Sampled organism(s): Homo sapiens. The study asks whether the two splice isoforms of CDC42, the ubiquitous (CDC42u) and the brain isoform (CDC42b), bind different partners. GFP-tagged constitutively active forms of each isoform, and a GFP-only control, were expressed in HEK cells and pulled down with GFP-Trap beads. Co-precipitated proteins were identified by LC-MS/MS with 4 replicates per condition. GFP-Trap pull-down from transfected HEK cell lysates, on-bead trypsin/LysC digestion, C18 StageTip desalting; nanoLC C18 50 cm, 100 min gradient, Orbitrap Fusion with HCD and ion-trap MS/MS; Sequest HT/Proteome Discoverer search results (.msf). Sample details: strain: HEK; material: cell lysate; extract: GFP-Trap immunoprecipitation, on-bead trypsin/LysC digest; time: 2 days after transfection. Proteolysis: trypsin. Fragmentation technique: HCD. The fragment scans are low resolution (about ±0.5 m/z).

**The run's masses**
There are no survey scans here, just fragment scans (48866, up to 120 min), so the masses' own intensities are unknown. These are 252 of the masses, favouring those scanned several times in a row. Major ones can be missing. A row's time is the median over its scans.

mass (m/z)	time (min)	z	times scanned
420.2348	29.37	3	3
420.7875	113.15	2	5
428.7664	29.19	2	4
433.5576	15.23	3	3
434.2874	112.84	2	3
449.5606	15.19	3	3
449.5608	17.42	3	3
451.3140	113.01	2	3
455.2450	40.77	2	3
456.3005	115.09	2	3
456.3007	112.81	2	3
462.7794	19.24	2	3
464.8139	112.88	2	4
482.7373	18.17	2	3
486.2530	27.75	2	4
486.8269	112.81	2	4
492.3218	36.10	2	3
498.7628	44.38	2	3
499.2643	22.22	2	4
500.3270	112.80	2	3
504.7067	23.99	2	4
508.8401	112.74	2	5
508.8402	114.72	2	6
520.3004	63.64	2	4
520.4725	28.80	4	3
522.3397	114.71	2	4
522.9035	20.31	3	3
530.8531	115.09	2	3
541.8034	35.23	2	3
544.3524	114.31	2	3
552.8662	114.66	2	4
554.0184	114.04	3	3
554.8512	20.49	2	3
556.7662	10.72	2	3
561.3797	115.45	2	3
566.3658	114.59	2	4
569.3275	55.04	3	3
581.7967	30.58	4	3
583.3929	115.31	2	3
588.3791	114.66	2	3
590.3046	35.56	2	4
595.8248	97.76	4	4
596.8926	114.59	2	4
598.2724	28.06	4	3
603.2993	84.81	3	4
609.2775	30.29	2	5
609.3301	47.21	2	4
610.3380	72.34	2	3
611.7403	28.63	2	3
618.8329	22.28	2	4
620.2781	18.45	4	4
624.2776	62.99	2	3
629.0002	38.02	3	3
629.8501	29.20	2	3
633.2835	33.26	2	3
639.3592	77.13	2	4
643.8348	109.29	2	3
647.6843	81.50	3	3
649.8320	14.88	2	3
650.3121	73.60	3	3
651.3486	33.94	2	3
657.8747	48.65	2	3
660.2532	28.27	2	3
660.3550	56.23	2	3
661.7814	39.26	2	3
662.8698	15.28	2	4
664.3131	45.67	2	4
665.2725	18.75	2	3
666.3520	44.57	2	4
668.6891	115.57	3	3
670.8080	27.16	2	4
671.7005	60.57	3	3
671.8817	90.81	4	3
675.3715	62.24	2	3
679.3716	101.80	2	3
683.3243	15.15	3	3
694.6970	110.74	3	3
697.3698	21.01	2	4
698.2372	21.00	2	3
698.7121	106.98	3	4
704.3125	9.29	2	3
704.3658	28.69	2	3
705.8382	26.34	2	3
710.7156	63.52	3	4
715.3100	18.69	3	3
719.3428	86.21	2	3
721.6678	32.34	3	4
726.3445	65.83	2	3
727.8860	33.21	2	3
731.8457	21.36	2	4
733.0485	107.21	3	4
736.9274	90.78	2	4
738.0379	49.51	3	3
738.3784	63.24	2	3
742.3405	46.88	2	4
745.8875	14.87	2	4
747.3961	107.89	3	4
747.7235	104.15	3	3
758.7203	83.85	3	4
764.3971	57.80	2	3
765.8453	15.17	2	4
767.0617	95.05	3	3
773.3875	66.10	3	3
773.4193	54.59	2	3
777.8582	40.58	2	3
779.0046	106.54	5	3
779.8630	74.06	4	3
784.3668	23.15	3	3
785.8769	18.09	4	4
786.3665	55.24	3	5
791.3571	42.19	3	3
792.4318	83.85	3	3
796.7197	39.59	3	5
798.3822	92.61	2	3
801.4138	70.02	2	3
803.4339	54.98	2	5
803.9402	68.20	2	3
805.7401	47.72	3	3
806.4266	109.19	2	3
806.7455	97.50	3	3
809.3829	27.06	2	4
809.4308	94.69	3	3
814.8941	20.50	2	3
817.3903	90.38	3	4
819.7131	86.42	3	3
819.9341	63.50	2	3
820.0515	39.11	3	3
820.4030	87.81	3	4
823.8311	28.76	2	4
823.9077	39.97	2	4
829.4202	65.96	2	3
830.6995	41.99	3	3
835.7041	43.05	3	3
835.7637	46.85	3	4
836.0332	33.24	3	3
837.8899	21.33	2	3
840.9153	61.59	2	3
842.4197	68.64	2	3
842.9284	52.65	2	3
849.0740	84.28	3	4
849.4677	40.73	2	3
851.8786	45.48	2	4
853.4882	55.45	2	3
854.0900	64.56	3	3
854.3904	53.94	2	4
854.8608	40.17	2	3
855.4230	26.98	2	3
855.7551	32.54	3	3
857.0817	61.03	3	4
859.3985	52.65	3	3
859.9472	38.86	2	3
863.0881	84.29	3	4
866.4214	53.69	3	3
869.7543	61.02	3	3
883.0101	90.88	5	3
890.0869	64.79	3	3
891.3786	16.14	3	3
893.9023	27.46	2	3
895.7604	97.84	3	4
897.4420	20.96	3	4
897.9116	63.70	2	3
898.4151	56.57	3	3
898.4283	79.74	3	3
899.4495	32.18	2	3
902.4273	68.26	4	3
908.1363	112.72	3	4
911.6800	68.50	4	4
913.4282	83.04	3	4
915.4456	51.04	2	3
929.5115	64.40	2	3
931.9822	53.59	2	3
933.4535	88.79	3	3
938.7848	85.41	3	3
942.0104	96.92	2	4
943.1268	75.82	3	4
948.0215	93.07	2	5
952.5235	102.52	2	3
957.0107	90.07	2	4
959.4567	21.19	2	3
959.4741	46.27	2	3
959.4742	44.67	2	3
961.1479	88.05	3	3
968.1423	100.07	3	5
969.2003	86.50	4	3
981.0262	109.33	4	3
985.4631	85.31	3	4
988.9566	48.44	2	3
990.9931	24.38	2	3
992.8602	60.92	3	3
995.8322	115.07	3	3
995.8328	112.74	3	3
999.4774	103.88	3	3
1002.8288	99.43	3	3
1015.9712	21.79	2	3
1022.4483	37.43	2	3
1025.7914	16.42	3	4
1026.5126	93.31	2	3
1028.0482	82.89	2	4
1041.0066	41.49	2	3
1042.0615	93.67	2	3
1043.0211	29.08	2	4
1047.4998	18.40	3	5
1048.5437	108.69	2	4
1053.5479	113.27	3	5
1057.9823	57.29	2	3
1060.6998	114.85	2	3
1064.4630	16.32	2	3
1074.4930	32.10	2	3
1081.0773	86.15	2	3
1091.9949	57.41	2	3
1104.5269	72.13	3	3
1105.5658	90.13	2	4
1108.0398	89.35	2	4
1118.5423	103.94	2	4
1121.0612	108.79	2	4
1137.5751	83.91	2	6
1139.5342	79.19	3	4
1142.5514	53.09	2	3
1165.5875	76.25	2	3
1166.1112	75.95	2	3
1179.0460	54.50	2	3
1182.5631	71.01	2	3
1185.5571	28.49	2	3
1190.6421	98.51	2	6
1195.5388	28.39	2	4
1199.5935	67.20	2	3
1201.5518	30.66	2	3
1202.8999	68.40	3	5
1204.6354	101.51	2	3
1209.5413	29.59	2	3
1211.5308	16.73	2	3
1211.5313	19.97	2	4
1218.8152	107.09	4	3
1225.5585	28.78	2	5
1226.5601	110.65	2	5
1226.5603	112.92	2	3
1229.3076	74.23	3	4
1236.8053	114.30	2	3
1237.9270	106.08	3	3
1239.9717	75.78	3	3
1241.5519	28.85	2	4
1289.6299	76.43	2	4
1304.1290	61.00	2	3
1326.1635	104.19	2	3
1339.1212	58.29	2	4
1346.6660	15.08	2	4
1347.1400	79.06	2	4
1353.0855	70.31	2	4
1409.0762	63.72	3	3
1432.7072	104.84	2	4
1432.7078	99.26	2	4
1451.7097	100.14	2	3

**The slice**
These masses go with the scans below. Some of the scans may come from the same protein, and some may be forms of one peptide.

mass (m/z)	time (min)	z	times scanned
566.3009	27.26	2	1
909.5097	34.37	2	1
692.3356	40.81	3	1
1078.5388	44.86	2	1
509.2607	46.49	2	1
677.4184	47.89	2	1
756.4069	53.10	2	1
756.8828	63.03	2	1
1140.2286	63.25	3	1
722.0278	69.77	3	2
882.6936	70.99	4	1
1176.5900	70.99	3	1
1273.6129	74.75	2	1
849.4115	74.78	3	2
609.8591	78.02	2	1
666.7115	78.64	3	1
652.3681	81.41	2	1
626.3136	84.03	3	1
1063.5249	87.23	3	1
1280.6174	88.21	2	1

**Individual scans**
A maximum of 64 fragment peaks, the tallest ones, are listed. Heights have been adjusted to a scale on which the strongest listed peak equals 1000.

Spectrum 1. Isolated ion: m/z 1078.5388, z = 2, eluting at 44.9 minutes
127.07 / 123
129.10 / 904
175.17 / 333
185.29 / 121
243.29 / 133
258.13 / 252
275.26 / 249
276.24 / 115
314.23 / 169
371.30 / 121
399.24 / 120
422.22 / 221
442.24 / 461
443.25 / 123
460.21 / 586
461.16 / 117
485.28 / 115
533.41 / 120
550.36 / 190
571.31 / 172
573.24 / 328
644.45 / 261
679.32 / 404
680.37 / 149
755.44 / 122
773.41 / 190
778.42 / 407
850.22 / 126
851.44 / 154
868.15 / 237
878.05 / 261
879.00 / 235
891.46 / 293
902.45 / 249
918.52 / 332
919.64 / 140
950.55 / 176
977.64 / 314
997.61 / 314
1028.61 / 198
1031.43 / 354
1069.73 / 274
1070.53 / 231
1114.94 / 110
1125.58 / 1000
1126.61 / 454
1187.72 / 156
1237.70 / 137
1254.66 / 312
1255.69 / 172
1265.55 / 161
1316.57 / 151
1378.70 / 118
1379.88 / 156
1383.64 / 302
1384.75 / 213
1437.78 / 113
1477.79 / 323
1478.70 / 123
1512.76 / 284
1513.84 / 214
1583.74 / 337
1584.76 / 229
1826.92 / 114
Peak identities:
129.10: y1-18
175.17: a2
258.13: y2-17
275.26: y2
314.23: b3-17
422.22: y3
442.24: b4-18
460.21: b4
461.16: b4 M+1
550.36: y4
573.24: b5
644.45: b6
679.32: y5
680.37: y5 M+1
755.44: b7-18
773.41: b7
778.42: y6
868.15: b15(2+)
891.46: y7
902.45: b8
977.64: y16(2+)
1028.61: y8
1031.43: b9
1069.73: precursor-18(2+)
1125.58: y9
1126.61: y9 M+1
1254.66: y10
1255.69: y10 M+1
1265.55: b11
1378.70: b12
1383.64: y11
1384.75: y11 M+1
1477.79: b13
1478.70: b13 M+1
1512.76: y12
1513.84: y12 M+1
1583.74: y13
1584.76: y13 M+1
Putative peptide: AMKELAEEEPHLVEQFQK, confident
Protein: Peroxisomal biogenesis factor 19 (PEX19, P40855)

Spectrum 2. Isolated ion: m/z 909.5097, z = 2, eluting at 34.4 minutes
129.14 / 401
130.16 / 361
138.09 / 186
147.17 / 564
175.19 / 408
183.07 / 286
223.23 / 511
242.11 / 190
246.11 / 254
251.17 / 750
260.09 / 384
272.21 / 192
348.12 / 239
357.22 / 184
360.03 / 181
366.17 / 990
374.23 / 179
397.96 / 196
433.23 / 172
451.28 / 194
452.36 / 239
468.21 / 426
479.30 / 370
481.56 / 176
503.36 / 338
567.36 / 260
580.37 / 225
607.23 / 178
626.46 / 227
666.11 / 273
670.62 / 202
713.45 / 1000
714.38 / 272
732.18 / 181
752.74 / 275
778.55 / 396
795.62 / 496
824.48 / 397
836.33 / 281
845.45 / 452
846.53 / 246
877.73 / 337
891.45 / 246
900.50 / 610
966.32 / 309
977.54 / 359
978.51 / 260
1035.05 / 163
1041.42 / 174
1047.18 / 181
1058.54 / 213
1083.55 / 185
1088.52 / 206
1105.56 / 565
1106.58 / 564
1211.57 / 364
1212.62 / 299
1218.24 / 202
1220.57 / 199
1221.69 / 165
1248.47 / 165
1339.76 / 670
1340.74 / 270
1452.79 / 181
Peak identities:
129.14: y1-18
147.17: y1
246.11: y2
348.12: b3-18
357.22: y3-17
366.17: b3
374.23: y3
451.28: a4
479.30: b4
503.36: y4
607.23: b5
670.62: y11(2+)
713.45: y6
714.38: y6 M+1
795.62: y13(2+)
824.48: y7-17
900.50: precursor-18(2+)
977.54: b8
978.51: b8 M+1
1088.52: b9-17
1105.56: b9
1211.57: y10
1212.62: y10 M+1
1339.76: y11
1340.74: y11 M+1
1452.79: y12
Putative peptide: IDHLKEQLQPLEQVK, confident
Protein: Calcium uniporter regulatory subunit MCUb, mitochondrial (MCUB, Q9NWR8)

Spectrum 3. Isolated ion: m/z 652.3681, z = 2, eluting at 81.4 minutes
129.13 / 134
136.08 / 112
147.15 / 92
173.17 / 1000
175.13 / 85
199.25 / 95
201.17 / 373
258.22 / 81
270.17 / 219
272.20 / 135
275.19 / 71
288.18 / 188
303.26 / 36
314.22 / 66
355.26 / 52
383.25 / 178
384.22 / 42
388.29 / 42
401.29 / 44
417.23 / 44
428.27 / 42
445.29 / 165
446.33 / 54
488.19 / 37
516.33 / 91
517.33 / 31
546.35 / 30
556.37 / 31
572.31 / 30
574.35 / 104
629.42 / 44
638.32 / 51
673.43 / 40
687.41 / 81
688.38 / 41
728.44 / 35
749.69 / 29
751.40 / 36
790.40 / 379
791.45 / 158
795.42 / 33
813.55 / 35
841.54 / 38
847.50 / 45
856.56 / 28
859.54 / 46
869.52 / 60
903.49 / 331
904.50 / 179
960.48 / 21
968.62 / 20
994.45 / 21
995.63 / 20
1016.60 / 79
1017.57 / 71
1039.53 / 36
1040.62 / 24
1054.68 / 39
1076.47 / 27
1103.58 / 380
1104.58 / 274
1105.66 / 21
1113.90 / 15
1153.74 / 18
Peak identities:
129.13: y1-18
147.15: y1
173.17: a2
201.17: b2
258.22: y2-17
270.17: b3-18
275.19: y2
288.18: b3
383.25: b4-18
388.29: y3
401.29: b4
428.27: y4-17
445.29: y4
446.33: y4 M+1
556.37: y5-18
574.35: y5
687.41: y6
688.38: y6 M+1
790.40: y7
791.45: y7 M+1
841.54: b8-18
859.54: b8
903.49: y8
904.50: y8 M+1
1016.60: y9
1103.58: y10
1104.58: y10 M+1
Putative peptide: SISLLCLEGLQK, fairly confident
Protein: Fanconi anemia group I protein (FANCI, Q9NVI1)

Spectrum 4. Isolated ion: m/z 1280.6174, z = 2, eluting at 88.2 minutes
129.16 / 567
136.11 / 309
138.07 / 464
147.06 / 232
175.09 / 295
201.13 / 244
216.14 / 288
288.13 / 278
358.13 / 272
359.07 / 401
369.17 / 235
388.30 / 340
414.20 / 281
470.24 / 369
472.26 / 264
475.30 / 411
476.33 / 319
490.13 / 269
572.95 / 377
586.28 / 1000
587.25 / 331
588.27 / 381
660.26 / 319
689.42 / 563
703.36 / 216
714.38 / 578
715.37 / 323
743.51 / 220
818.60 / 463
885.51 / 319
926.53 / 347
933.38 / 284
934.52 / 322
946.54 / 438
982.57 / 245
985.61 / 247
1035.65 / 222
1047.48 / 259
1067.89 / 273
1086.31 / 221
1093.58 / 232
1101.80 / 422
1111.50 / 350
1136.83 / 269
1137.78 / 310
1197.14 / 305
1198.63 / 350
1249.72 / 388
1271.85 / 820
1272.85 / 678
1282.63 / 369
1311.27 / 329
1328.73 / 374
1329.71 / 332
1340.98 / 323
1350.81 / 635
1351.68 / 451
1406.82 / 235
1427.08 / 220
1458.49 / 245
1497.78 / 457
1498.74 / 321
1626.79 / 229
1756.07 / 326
Peak identities:
129.16: a2
147.06: y1
201.13: y2-17
216.14: a3
359.07: b4
388.30: y4
472.26: b5-18
475.30: y5
490.13: b5
588.27: y6
660.26: b7-18
689.42: y7
818.60: y8
934.52: b9
946.54: y9
985.61: y18(2+)
1101.80: y20(2+)
1249.72: y12
1271.85: precursor-18(2+)
1350.81: y13
1351.68: y13 M+1
1497.78: y14
1498.74: y14 M+1
1626.79: y15
Putative peptide: VGSDMTSQQEFTSCLKETLSGLAK, fairly confident
Protein: Peroxisomal biogenesis factor 19 (PEX19, P40855)

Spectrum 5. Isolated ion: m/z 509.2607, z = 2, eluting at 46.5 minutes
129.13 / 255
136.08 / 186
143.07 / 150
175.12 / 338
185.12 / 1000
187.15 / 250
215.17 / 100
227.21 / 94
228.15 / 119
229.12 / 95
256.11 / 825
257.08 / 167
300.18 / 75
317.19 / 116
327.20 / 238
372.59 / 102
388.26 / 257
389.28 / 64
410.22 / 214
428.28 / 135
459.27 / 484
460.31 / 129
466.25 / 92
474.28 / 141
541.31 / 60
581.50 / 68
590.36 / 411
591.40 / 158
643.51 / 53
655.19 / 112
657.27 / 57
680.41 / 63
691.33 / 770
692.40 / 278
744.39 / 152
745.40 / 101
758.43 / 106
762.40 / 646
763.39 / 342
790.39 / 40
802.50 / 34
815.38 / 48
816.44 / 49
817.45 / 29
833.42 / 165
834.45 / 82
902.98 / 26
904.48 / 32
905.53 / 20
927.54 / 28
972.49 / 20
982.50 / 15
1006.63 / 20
Peak identities:
175.12: y1
185.12: b2
228.15: a3 or y2-18
256.11: b3
300.18: y3-17
317.19: y3
327.20: b4
388.26: y4
389.28: y4 M+1
410.22: b5-18
428.28: b5
459.27: y5
460.31: y5 M+1
541.31: b6-18
590.36: y6
591.40: y6 M+1
691.33: y7
692.40: y7 M+1
744.39: y8-18 or a9
762.40: y8
763.39: y8 M+1
816.44: y9-17
817.45: y9-17 M+1
833.42: y9
834.45: y9 M+1
904.48: y10
905.53: y10 M+1
Putative peptide: (ac)-AAAATMAAAAR, confident
Protein: Vacuolar protein sorting-associated protein 52 homolog (VPS52, Q8N1B4)

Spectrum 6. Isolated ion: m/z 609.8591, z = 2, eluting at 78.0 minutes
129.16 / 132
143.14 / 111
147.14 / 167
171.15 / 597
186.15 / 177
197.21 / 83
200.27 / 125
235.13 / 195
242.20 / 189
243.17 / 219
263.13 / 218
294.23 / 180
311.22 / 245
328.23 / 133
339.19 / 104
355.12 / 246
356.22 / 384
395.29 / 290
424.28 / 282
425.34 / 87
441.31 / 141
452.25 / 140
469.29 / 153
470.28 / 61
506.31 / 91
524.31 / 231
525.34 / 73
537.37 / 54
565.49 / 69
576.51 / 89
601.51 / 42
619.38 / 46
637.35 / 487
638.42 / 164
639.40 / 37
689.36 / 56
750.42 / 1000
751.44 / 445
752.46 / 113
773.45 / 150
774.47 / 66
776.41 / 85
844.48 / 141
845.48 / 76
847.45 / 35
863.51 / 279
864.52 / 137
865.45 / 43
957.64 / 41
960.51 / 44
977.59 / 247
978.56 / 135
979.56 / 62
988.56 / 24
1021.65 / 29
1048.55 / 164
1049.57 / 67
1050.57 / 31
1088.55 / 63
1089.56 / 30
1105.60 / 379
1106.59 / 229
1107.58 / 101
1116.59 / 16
Peak identities:
129.16: y1-18
143.14: a2
147.14: y1
171.15: b2
242.20: b3
294.23: y2
328.23: a4
339.19: b4-17
356.22: b4
395.29: y3
441.31: a5
452.25: b5-17
469.29: b5
470.28: b5 M+1
506.31: y4-18
524.31: y4
525.34: y4 M+1
565.49: b6-17
619.38: y5-18
637.35: y5
638.42: y5 M+1
750.42: y6
751.44: y6 M+1
863.51: y7
864.52: y7 M+1
960.51: y8-17
977.59: y8
978.56: y8 M+1
1048.55: y9
1049.57: y9 M+1
1088.55: y10-17
1089.56: y10-17 M+1
1105.60: y10
1106.59: y10 M+1
Putative peptide: LGANILLETFK, confident
Protein: Fanconi anemia group I protein (FANCI, Q9NVI1)

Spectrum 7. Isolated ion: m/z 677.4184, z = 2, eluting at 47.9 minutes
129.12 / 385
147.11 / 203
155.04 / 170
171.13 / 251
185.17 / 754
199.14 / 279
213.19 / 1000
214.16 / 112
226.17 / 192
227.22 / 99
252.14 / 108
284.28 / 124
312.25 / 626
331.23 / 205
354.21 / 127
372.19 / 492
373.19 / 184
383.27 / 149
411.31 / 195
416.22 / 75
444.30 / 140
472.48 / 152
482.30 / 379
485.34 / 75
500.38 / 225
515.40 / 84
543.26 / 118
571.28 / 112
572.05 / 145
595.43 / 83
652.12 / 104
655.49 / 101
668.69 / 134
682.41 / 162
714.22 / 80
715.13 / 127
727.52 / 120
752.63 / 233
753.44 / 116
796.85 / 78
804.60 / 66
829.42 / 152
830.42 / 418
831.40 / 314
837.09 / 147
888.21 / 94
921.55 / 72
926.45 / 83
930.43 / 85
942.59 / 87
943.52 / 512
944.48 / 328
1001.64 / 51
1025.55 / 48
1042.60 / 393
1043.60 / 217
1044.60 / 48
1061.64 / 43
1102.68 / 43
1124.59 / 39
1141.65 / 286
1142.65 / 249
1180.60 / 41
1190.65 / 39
Peak identities:
129.12: y1-18
147.11: y1
185.17: a2
213.19: b2
284.28: a3
312.25: b3
354.21: y3-18
372.19: y3
383.27: a4
411.31: b4
416.22: y7(2+)
472.48: y8(2+)
482.30: y4-18
500.38: y4
571.28: y10(2+)
595.43: y5-18
668.69: precursor-18(2+)
727.52: y6
830.42: y7
943.52: y8
944.48: y8 M+1
1025.55: y9-17
1042.60: y9
1043.60: y9 M+1
1061.64: b10-18
1124.59: y10-17
1141.65: y10
1142.65: y10 M+1
1190.65: b11-17
Putative peptide: LVVVLCNLKPQK, fairly confident
Protein: Tyrosine--tRNA ligase, cytoplasmic (YARS1, P54577)

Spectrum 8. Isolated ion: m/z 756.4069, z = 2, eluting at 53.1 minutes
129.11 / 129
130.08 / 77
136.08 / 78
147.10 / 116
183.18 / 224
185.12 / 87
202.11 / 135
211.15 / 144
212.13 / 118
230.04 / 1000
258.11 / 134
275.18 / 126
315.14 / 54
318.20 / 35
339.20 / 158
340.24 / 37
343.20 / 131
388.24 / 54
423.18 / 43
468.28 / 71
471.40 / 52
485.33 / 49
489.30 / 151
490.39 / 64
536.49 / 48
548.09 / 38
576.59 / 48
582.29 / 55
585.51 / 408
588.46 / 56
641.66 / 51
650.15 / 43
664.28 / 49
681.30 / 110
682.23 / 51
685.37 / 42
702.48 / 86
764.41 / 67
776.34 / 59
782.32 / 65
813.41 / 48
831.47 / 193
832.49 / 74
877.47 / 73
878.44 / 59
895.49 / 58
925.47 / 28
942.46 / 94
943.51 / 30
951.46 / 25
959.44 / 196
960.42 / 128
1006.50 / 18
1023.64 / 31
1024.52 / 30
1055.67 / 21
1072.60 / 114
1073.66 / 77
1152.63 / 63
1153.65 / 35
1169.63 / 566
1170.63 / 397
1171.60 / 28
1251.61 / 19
Peak identities:
129.11: y1-18
147.10: y1
202.11: a2
230.04: b2
258.11: y2-17
275.18: y2
315.14: a3
343.20: b3
388.24: y3
423.18: b4-17
489.30: y4
490.39: y4 M+1
585.51: y10(2+)
588.46: y5
664.28: b6-17
681.30: b6
682.23: b6 M+1
685.37: y6-17
702.48: y6
813.41: y7-18
831.47: y7
832.49: y7 M+1
942.46: y8-17
943.51: y8-17 M+1
959.44: y8
960.42: y8 M+1
1006.50: b9-17
1023.64: b9
1055.67: y9-17
1072.60: y9
1073.66: y9 M+1
1152.63: y10-17
1153.65: y10-17 M+1
1169.63: y10
1170.63: y10 M+1
Putative peptide: DNLPLQENVTIQK, confident
Protein: Kinesin-like protein KIF2C (KIF2C, Q99661)

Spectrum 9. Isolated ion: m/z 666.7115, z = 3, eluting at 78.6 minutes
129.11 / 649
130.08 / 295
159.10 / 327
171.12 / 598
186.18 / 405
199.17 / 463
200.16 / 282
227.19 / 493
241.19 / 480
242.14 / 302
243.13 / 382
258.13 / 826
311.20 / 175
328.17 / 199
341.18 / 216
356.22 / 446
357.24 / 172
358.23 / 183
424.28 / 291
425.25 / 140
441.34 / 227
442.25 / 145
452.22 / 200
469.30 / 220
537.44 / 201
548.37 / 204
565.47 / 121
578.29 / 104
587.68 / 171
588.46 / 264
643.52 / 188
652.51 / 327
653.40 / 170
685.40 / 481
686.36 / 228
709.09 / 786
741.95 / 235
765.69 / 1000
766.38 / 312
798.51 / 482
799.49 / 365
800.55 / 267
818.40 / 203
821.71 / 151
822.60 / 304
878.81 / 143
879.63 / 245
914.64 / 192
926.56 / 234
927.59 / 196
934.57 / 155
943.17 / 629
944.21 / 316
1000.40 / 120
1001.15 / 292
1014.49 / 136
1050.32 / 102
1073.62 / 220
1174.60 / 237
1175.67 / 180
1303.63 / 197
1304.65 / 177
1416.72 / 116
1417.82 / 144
Against scan 6, the neutral mass is about 779.41 Da heavier. Shared peaks include scan 6's b2, b4 and b5. Moved by the same mass: scan 6's y1 to 926.56 (y7 here), y2 to 1073.62 (y8 here), y3 to 1174.60 (y9 here), y4 to 1303.63 (y10 here), y5 to 1416.72 (y11 here).
Peak identities:
171.12: b2
356.22: b4
441.34: a5
452.22: b5-17
469.30: b5
537.44: y8(2+)
548.37: y4
587.68: y9(2+)
643.52: y10-18(2+)
652.51: y10(2+)
685.40: y5
686.36: y5 M+1
709.09: y11(2+)
765.69: y12(2+)
798.51: y6
914.64: y15(2+)
926.56: y7
943.17: y16(2+)
1073.62: y8
1174.60: y9
1175.67: y9 M+1
1303.63: y10
1304.65: y10 M+1
1416.72: y11
Putative peptide: LGANILLETFKIHEMIR, confident
Protein: Fanconi anemia group I protein (FANCI, Q9NVI1)

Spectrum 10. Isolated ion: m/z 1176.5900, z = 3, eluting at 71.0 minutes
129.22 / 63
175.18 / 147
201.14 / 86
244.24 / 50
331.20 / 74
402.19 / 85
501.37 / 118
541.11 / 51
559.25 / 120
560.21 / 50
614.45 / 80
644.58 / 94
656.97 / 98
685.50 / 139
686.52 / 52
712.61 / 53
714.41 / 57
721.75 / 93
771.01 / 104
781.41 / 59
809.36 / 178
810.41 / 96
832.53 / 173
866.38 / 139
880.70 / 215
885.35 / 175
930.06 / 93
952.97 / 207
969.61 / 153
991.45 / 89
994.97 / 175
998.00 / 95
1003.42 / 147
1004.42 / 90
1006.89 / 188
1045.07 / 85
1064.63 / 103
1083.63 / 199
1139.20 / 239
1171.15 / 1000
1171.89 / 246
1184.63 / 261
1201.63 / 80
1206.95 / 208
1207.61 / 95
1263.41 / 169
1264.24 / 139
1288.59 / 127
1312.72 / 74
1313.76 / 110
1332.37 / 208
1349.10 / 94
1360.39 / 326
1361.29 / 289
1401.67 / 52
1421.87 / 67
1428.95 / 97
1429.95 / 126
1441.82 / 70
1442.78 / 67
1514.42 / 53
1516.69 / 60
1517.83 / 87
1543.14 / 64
Peak identities:
175.18: y1
201.14: a2
402.19: y3
501.37: y4
541.11: b5-18
559.25: b5
560.21: b5 M+1
614.45: y5
656.97: y11(2+)
685.50: y6
686.52: y6 M+1
771.01: y13(2+)
781.41: a7
809.36: b7
810.41: b7 M+1
832.53: y7
866.38: b8
880.70: b16(2+)
885.35: y15(2+)
930.06: b17(2+)
952.97: y25(3+)
969.61: y8
998.00: y17-17(2+) or y17-18(2+)
1003.42: b9
1004.42: b9 M+1
1006.89: y17(2+)
1083.63: y9
1184.63: y10
1206.95: y21(2+)
1263.41: y22(2+)
1288.59: b12
1312.72: y11
1349.10: b24(2+)
1360.39: y24(2+)
1401.67: b13
1428.95: y25(2+)
1441.82: y12
1442.78: y12 M+1
1514.42: b27(2+)
1516.69: b14
1543.14: y27(2+)
Putative peptide: DLSQDIHGHLGDIDQDVEVEKTNHFAIVNLR, confident
Protein: Fanconi anemia group I protein (FANCI, Q9NVI1)

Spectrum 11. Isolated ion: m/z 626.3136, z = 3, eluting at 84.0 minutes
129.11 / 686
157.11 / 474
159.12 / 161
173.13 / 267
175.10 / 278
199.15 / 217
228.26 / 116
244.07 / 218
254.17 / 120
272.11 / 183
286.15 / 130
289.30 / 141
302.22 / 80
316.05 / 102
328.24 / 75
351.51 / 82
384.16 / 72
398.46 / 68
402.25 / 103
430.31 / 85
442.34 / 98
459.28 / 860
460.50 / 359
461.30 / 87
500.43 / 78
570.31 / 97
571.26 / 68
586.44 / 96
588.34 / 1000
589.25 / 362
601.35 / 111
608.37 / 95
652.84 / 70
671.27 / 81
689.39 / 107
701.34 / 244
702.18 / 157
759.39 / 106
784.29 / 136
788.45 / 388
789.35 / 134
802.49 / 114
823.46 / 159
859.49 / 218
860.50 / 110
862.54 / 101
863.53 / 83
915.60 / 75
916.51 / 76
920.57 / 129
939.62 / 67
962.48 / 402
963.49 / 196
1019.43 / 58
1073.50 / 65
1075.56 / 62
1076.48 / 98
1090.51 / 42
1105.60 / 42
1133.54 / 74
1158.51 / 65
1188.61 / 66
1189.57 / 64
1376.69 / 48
Peak identities:
129.11: a2
157.11: b2
175.10: y1
272.11: y2-17
286.15: b3
289.30: y2
351.51: y6(2+)
384.16: y3-18
402.25: y3
430.31: y8(2+)
442.34: y4-17
459.28: y4
570.31: y5-18
588.34: y5
589.25: y5 M+1
671.27: b7-18
701.34: y6
784.29: b8-18
788.45: y7
789.35: y7 M+1
802.49: b8
859.49: y8
860.50: y8 M+1
915.60: b9
962.48: y9
963.49: y9 M+1
1075.56: y10
1158.51: b12-18
1188.61: y11
1376.69: y13
Putative peptide: GVESQGMLLCASIEGINR, fairly confident
Protein: Tyrosine--tRNA ligase, cytoplasmic (YARS1, P54577)

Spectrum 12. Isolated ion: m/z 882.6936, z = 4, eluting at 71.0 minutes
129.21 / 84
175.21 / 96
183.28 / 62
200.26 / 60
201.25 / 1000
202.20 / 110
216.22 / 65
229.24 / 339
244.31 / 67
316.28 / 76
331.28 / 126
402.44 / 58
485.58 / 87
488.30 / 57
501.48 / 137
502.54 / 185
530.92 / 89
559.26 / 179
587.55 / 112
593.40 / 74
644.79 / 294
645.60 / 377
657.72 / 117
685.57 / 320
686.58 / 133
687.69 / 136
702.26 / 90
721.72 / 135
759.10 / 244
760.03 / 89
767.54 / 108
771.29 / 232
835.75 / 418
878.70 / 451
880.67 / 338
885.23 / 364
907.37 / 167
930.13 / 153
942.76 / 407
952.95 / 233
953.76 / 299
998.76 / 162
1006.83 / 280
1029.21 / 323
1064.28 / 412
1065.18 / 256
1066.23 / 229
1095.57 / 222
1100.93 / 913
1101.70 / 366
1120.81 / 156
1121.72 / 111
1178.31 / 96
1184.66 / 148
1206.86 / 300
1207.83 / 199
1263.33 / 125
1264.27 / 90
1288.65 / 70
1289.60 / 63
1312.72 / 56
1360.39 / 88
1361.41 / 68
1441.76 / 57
The same neutral mass as scan 10, in a different charge state and at about the same time. Recurring here: scan 10's y11, y12, y15(2+), y17(2+), y21(2+), y22(2+), y24(2+) and y25(3+).
Peak identities:
175.21: y1
201.25: a2
229.24: b2
316.28: b3
402.44: y3
485.58: y8(2+)
501.48: y4
502.54: b9(2+)
559.26: b5
587.55: b11(2+) or b16(3+)
644.79: b12(2+)
685.57: y6
686.58: y6 M+1
721.72: y12(2+)
759.10: b14(2+)
835.75: y14(2+)
880.67: b16(2+)
885.23: y15(2+)
907.37: y24(3+)
930.13: b17(2+)
942.76: y16(2+)
952.95: y25(3+)
1006.83: y17(2+)
1029.21: y27(3+)
1064.28: y18(2+)
1100.93: y29(3+)
1120.81: y19(2+)
1178.31: y20(2+)
1184.66: y10
1206.86: y21(2+)
1263.33: y22(2+)
1288.65: b12
1289.60: b12 M+1
1312.72: y11
1360.39: y24(2+)
1441.76: y12
Putative peptide: DLSQDIHGHLGDIDQDVEVEKTNHFAIVNLR, confident
Protein: Fanconi anemia group I protein (FANCI, Q9NVI1)

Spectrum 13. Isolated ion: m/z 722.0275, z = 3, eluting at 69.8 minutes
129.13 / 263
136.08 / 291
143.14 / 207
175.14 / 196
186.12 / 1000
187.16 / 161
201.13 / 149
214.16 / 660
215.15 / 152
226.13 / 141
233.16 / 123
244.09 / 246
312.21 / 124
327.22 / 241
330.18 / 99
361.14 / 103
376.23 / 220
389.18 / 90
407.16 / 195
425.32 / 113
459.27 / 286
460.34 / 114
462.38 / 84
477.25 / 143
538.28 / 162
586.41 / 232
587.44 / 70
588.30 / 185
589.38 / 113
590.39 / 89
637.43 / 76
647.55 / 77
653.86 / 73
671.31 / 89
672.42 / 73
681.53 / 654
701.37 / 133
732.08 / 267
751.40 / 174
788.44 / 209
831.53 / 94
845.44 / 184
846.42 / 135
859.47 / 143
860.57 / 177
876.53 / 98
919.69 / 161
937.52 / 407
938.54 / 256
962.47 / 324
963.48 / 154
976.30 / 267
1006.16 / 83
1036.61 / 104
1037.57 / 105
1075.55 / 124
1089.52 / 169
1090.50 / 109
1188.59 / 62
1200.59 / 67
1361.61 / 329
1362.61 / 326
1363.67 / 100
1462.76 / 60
Compared with scan 11, this peptide measures about 287.14 Da heavier. Recurring here: that scan's y4, y5, y6, y7, y8, y9, y10 and y11. Shifted by that mass: that scan's b8 to 1089.52 (b10 here).
Peak identities:
175.14: y1
327.22: b3-18
459.27: y4
460.34: y4 M+1
538.28: y10(2+)
588.30: y5
701.37: y6
788.44: y7
845.44: b8
859.47: y8
962.47: y9
963.48: y9 M+1
976.30: b9
1075.55: y10
1089.52: b10
1090.50: b10 M+1
1188.59: y11
Putative peptide: MRGVESQGMLLCASIEGINR, fairly confident
Protein: Tyrosine--tRNA ligase, cytoplasmic (YARS1, P54577)

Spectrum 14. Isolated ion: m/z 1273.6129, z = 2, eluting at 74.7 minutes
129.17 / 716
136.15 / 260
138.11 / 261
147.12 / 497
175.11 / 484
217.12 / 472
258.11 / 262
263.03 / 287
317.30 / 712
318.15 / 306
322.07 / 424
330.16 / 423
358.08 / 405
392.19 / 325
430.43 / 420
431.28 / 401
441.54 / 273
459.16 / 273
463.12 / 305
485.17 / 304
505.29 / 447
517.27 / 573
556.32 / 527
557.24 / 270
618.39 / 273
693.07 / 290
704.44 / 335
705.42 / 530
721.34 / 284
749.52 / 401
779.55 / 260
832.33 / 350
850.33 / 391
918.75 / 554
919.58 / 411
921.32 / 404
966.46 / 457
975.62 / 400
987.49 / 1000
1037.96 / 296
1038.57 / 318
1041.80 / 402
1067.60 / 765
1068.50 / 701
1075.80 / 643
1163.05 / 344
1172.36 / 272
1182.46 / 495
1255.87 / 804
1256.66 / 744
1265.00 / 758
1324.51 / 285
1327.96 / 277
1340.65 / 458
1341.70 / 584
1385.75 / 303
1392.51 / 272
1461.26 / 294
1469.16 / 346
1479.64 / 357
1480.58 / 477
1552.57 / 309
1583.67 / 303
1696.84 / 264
Peak identities:
129.17: y1-18
147.12: y1
217.12: b2
317.30: y3
330.16: b3
430.43: y4
459.16: b4
517.27: y5
556.32: b5-18
618.39: y6
705.42: y7
721.34: b6
832.33: b7-18
850.33: b7
987.49: y18(2+)
1067.60: y10
1182.46: y11
1265.00: precursor-18(2+)
1340.65: y13
1479.64: b13
1583.67: y15
1696.84: y16
Putative peptide: SELEDFELDKSADFSQSTSIGIK, confident
Protein: Fanconi anemia group I protein (FANCI, Q9NVI1)

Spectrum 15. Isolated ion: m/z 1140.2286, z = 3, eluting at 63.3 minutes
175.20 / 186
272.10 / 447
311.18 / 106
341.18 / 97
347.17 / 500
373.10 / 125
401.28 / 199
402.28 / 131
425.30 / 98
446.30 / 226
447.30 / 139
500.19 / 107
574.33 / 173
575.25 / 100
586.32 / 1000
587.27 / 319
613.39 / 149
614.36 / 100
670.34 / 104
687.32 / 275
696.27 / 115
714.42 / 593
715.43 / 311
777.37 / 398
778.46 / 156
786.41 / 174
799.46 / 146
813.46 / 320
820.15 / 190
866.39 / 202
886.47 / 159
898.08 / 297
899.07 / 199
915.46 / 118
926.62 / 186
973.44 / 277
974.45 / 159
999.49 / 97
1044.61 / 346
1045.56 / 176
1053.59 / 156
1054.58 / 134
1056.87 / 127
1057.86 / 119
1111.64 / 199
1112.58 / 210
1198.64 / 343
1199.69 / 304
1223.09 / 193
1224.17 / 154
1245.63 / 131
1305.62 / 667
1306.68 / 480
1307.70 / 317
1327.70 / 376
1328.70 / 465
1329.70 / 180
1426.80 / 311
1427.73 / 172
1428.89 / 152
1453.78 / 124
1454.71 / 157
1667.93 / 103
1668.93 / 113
Peak identities:
175.20: y1 or b2
272.10: y2
373.10: b4-18
401.28: y3
500.19: y4
613.39: y5
777.37: b8-18
778.46: b8-18 M+1
799.46: y7
866.39: b9
886.47: y8
973.44: y9
974.45: y9 M+1
1044.61: y10 or b22(2+)
Putative peptide: SSSEPAVHAPGTPGNPVSLSTNSSLASSGELVEPR, fairly confident
Protein: MICAL-like protein 1 (MICALL1, Q8N3F8)

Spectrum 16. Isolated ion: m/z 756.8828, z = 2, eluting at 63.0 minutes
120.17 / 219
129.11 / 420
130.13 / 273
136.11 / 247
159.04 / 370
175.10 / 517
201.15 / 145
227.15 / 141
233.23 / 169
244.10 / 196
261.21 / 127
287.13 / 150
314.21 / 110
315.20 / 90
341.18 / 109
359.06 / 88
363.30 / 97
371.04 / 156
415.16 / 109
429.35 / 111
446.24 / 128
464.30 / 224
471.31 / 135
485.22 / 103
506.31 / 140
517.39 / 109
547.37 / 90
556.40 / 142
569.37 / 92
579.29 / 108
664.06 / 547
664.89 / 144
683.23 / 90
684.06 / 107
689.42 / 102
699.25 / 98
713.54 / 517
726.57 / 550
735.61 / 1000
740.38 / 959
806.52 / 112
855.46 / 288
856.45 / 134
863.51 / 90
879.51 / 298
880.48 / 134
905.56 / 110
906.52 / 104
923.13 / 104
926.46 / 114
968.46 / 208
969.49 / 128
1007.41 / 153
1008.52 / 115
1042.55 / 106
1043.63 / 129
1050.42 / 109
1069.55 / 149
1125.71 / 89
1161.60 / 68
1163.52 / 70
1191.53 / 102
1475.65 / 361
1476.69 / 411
Peak identities:
120.17: immonium F
136.11: immonium Y
159.04: a2
175.10: y1
287.13: a3
471.31: b4
506.31: y4
664.06: y10(2+)
879.51: y7
880.48: y7 M+1
1007.41: b8
1008.52: b8 M+1
1042.55: y8
1163.52: a10
1191.53: b10
Putative peptide: GEQRYPFEALFR, confident
Protein: Vacuolar protein sorting-associated protein 52 homolog (VPS52, Q8N1B4)

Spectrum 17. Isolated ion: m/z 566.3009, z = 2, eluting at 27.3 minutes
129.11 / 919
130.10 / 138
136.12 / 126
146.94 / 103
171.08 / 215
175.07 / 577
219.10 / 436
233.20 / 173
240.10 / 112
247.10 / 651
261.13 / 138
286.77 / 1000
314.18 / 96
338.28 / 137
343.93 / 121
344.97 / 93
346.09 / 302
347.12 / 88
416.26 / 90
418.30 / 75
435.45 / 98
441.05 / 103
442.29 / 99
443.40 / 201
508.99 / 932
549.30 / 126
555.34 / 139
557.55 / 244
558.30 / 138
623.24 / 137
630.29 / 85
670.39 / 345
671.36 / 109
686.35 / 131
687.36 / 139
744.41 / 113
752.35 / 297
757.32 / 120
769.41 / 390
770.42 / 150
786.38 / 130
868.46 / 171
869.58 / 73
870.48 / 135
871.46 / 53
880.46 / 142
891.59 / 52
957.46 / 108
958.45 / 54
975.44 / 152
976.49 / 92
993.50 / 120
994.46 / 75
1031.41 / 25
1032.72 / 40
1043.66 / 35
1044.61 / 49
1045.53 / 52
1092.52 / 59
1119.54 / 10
Peak identities:
129.11: y1-18
146.94: y1
233.20: b2
261.13: y2
346.09: b3
555.34: b5-18
557.55: precursor-18(2+)
630.29: y6
686.35: b6
769.41: y7-17
770.42: y7-17 M+1
786.38: y7
Putative peptide: ECIRALGQNK, fairly confident
Protein: Kinesin-like protein KIF2C (KIF2C, Q99661)

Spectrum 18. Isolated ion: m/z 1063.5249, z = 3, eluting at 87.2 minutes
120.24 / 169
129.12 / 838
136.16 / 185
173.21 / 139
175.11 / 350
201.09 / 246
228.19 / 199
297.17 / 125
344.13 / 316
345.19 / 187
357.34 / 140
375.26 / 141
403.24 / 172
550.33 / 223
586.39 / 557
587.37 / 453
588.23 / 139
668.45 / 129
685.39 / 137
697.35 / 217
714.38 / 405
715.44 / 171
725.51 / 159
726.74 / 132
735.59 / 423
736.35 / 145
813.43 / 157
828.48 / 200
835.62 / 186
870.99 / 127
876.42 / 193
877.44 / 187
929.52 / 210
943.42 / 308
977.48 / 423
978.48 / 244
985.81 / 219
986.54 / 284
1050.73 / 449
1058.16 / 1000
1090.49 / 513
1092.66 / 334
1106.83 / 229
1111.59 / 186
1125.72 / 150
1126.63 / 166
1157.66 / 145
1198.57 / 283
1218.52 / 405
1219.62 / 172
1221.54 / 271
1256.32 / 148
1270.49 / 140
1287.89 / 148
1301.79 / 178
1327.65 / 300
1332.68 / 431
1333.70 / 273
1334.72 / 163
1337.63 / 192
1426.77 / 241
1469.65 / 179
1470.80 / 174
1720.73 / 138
Peak identities:
136.16: immonium Y
173.21: a2
175.11: y1
201.09: b2
357.34: b3
403.24: y7(2+)
587.37: y5
588.23: y5 M+1
668.45: b11(2+)
685.39: y6-17
735.59: y13(2+)
835.62: y15(2+)
870.99: y16(2+)
876.42: y8 or b7
977.48: y9
978.48: y9 M+1
985.81: b17(2+)
1090.49: y10
1092.66: y20(2+)
1106.83: b19(2+)
1218.52: y11
1219.62: y11 M+1
1221.54: b10
1301.79: b23(2+)
1332.68: y12
1333.70: y12 M+1
1337.63: b24(2+)
1469.65: y13
1470.80: y13 M+1
Putative peptide: SIRDYIQESENIASLHNQITACDAVLER, fairly confident
Protein: Vacuolar protein sorting-associated protein 52 homolog (VPS52, Q8N1B4)

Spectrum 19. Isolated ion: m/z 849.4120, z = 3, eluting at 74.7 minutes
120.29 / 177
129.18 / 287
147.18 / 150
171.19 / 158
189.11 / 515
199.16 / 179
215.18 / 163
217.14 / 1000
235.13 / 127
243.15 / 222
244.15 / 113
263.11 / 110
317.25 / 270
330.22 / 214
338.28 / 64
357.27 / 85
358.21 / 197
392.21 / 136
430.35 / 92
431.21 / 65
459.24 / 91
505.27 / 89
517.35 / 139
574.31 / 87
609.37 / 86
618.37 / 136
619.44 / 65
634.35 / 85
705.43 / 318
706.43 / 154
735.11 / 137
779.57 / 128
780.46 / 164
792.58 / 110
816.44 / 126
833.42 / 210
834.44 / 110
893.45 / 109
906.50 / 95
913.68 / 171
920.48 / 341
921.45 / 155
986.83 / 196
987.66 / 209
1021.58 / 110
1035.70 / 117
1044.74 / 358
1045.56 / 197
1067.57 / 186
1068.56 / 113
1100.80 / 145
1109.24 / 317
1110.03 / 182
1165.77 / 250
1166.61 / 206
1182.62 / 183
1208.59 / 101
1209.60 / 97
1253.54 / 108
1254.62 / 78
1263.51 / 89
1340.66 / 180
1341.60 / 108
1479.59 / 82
Same neutral mass as scan 14, in a different charge state and at about the same time. The peaks in common include that scan's y3, y4, y5, y6, y7, y10, y11 and y13.
Peak identities:
129.18: y1-18
147.18: y1
189.11: a2
199.16: b2-18
217.14: b2
243.15: y2-17
317.25: y3
330.22: b3
430.35: y4
459.24: b4
517.35: y5
574.31: b5
609.37: y17(3+)
618.37: y6
619.44: y6 M+1
705.43: y7
706.43: y7 M+1
735.11: y14(2+)
792.58: y15(2+)
816.44: y8-17
833.42: y8
834.44: y8 M+1
913.68: y17(2+)
920.48: y9
1035.70: y19-18(2+)
1044.74: y19(2+)
1067.57: y10
1068.56: y10 M+1
1109.24: y20(2+)
1165.77: y21(2+)
1182.62: y11
1253.54: y12
1254.62: y12 M+1
1340.66: y13
1341.60: y13 M+1
1479.59: b13
Putative peptide: SELEDFELDKSADFSQSTSIGIK, confident
Protein: Fanconi anemia group I protein (FANCI, Q9NVI1)

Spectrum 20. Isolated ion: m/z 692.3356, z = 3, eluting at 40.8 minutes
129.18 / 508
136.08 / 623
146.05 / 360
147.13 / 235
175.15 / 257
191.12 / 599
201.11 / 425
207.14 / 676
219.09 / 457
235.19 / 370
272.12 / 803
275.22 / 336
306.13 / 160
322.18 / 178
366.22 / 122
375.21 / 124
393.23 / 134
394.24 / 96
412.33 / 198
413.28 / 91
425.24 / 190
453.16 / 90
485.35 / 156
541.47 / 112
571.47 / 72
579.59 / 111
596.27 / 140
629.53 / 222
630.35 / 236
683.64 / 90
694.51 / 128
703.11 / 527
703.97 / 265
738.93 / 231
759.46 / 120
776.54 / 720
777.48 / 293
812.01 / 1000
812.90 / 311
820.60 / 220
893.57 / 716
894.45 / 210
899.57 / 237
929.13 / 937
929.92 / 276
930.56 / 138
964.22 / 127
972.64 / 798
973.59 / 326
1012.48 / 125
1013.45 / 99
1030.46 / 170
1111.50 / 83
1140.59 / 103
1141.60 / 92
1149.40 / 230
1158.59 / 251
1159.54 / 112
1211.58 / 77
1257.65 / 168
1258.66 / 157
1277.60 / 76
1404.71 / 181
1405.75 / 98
Peak identities:
129.18: y1-18
136.08: immonium Y
147.13: y1
191.12: a2
201.11: b2-18
207.14: y3(2+)
219.09: b2
272.12: b3-18
275.22: y2
412.33: y3
425.24: a4
453.16: b4
596.27: y14(3+)
629.53: y10(2+)
694.51: b12-18(2+) or y11-17(2+)
703.11: y11(2+)
776.54: y12(2+)
812.01: y13(2+)
893.57: y14(2+)
929.13: y15(2+)
972.64: y16(2+)
1012.48: y8-18
1013.45: y8-18 M+1
1030.46: y8
1140.59: y9-18
1141.60: y9-18 M+1
1158.59: y9
1159.54: y9 M+1
1257.65: y10
1258.66: y10 M+1
1404.71: y11
Putative peptide: MSAYAFFVQTCREEHKK, fairly confident
Protein: High mobility group protein B3 (HMGB3, O15347)

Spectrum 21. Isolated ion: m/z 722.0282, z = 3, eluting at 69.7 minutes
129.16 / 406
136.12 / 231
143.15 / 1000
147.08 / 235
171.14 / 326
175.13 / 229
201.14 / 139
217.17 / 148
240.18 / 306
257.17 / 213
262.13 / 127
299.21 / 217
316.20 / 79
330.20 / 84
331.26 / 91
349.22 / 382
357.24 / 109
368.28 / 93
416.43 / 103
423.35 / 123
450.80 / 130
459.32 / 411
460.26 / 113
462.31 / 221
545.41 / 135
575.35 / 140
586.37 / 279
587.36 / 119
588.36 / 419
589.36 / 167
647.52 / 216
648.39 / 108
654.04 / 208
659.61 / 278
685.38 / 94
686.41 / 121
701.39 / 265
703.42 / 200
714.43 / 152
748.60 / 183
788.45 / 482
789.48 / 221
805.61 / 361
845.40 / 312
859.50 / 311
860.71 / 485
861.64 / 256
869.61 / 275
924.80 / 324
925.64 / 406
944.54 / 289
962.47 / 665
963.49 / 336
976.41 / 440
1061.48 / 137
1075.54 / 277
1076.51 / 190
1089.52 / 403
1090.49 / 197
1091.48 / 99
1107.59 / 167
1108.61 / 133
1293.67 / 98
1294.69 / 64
The same precursor as scan 13 and at about the same time. Recurring here: that scan's y1, y4, y5, y6, y7, y8, y9 and y10.
Peak identities:
175.13: y1
423.35: b8(2+)
459.32: y4
460.26: y4 M+1
545.41: b10(2+)
588.36: y5
589.36: y5 M+1
701.39: y6
788.45: y7
789.48: y7 M+1
845.40: b8
859.50: y8
860.71: y16(2+)
944.54: y9-18
962.47: y9
963.49: y9 M+1
976.41: b9
1075.54: y10
1076.51: y10 M+1
1089.52: b10
1090.49: b10 M+1
Putative peptide: MRGVESQGMLLCASIEGINR, fairly confident
Protein: Tyrosine--tRNA ligase, cytoplasmic (YARS1, P54577)

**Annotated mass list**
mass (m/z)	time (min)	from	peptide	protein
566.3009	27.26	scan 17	ECIRALGQNK	KIF2C
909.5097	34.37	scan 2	IDHLKEQLQPLEQVK	MCUB
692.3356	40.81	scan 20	MSAYAFFVQTCREEHKK	HMGB3
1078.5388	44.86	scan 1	AMKELAEEEPHLVEQFQK	PEX19
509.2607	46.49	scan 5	(ac)-AAAATMAAAAR	VPS52
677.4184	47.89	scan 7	LVVVLCNLKPQK	YARS1
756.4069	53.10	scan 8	DNLPLQENVTIQK	KIF2C
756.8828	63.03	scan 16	GEQRYPFEALFR	VPS52
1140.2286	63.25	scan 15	SSSEPAVHAPGTPGNPVSLSTNSSLASSGELVEPR	MICALL1
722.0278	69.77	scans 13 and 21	MRGVESQGMLLCASIEGINR	YARS1
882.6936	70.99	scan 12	DLSQDIHGHLGDIDQDVEVEKTNHFAIVNLR	FANCI
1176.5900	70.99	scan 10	DLSQDIHGHLGDIDQDVEVEKTNHFAIVNLR	FANCI
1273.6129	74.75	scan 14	SELEDFELDKSADFSQSTSIGIK	FANCI
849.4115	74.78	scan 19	SELEDFELDKSADFSQSTSIGIK	FANCI
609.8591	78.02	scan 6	LGANILLETFK	FANCI
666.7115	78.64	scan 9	LGANILLETFKIHEMIR	FANCI
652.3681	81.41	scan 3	SISLLCLEGLQK	FANCI
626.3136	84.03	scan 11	GVESQGMLLCASIEGINR	YARS1
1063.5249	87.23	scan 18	SIRDYIQESENIASLHNQITACDAVLER	VPS52
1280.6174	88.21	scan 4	VGSDMTSQQEFTSCLKETLSGLAK	PEX19

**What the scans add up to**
- Scans 1 and 4: 2 peptides of Peroxisomal biogenesis factor 19 (PEX19, P40855). These scans cover residues 90-107 and 115-138 of its 299 residues.
- Scans 3, 6, 9, 10, 12, 14 and 19: 5 peptides of Fanconi anemia group I protein (FANCI, Q9NVI1). These scans cover residues 421-437, 716-738, 903-914 and 1048-1078 of its 1328 residues.
- Scans 5, 16 and 18: 3 peptides of Vacuolar protein sorting-associated protein 52 homolog (VPS52, Q8N1B4). These scans cover residues 2-12, 98-125 and 372-383 of its 723 residues.
- Scans 7, 11, 13 and 21: 3 peptides of Tyrosine--tRNA ligase, cytoplasmic (YARS1, P54577). These scans cover residues 419-450 of its 528 residues.
- Scans 8 and 17: 2 peptides of Kinesin-like protein KIF2C (KIF2C, Q99661). These scans cover residues 78-90 and 525-534 of its 725 residues.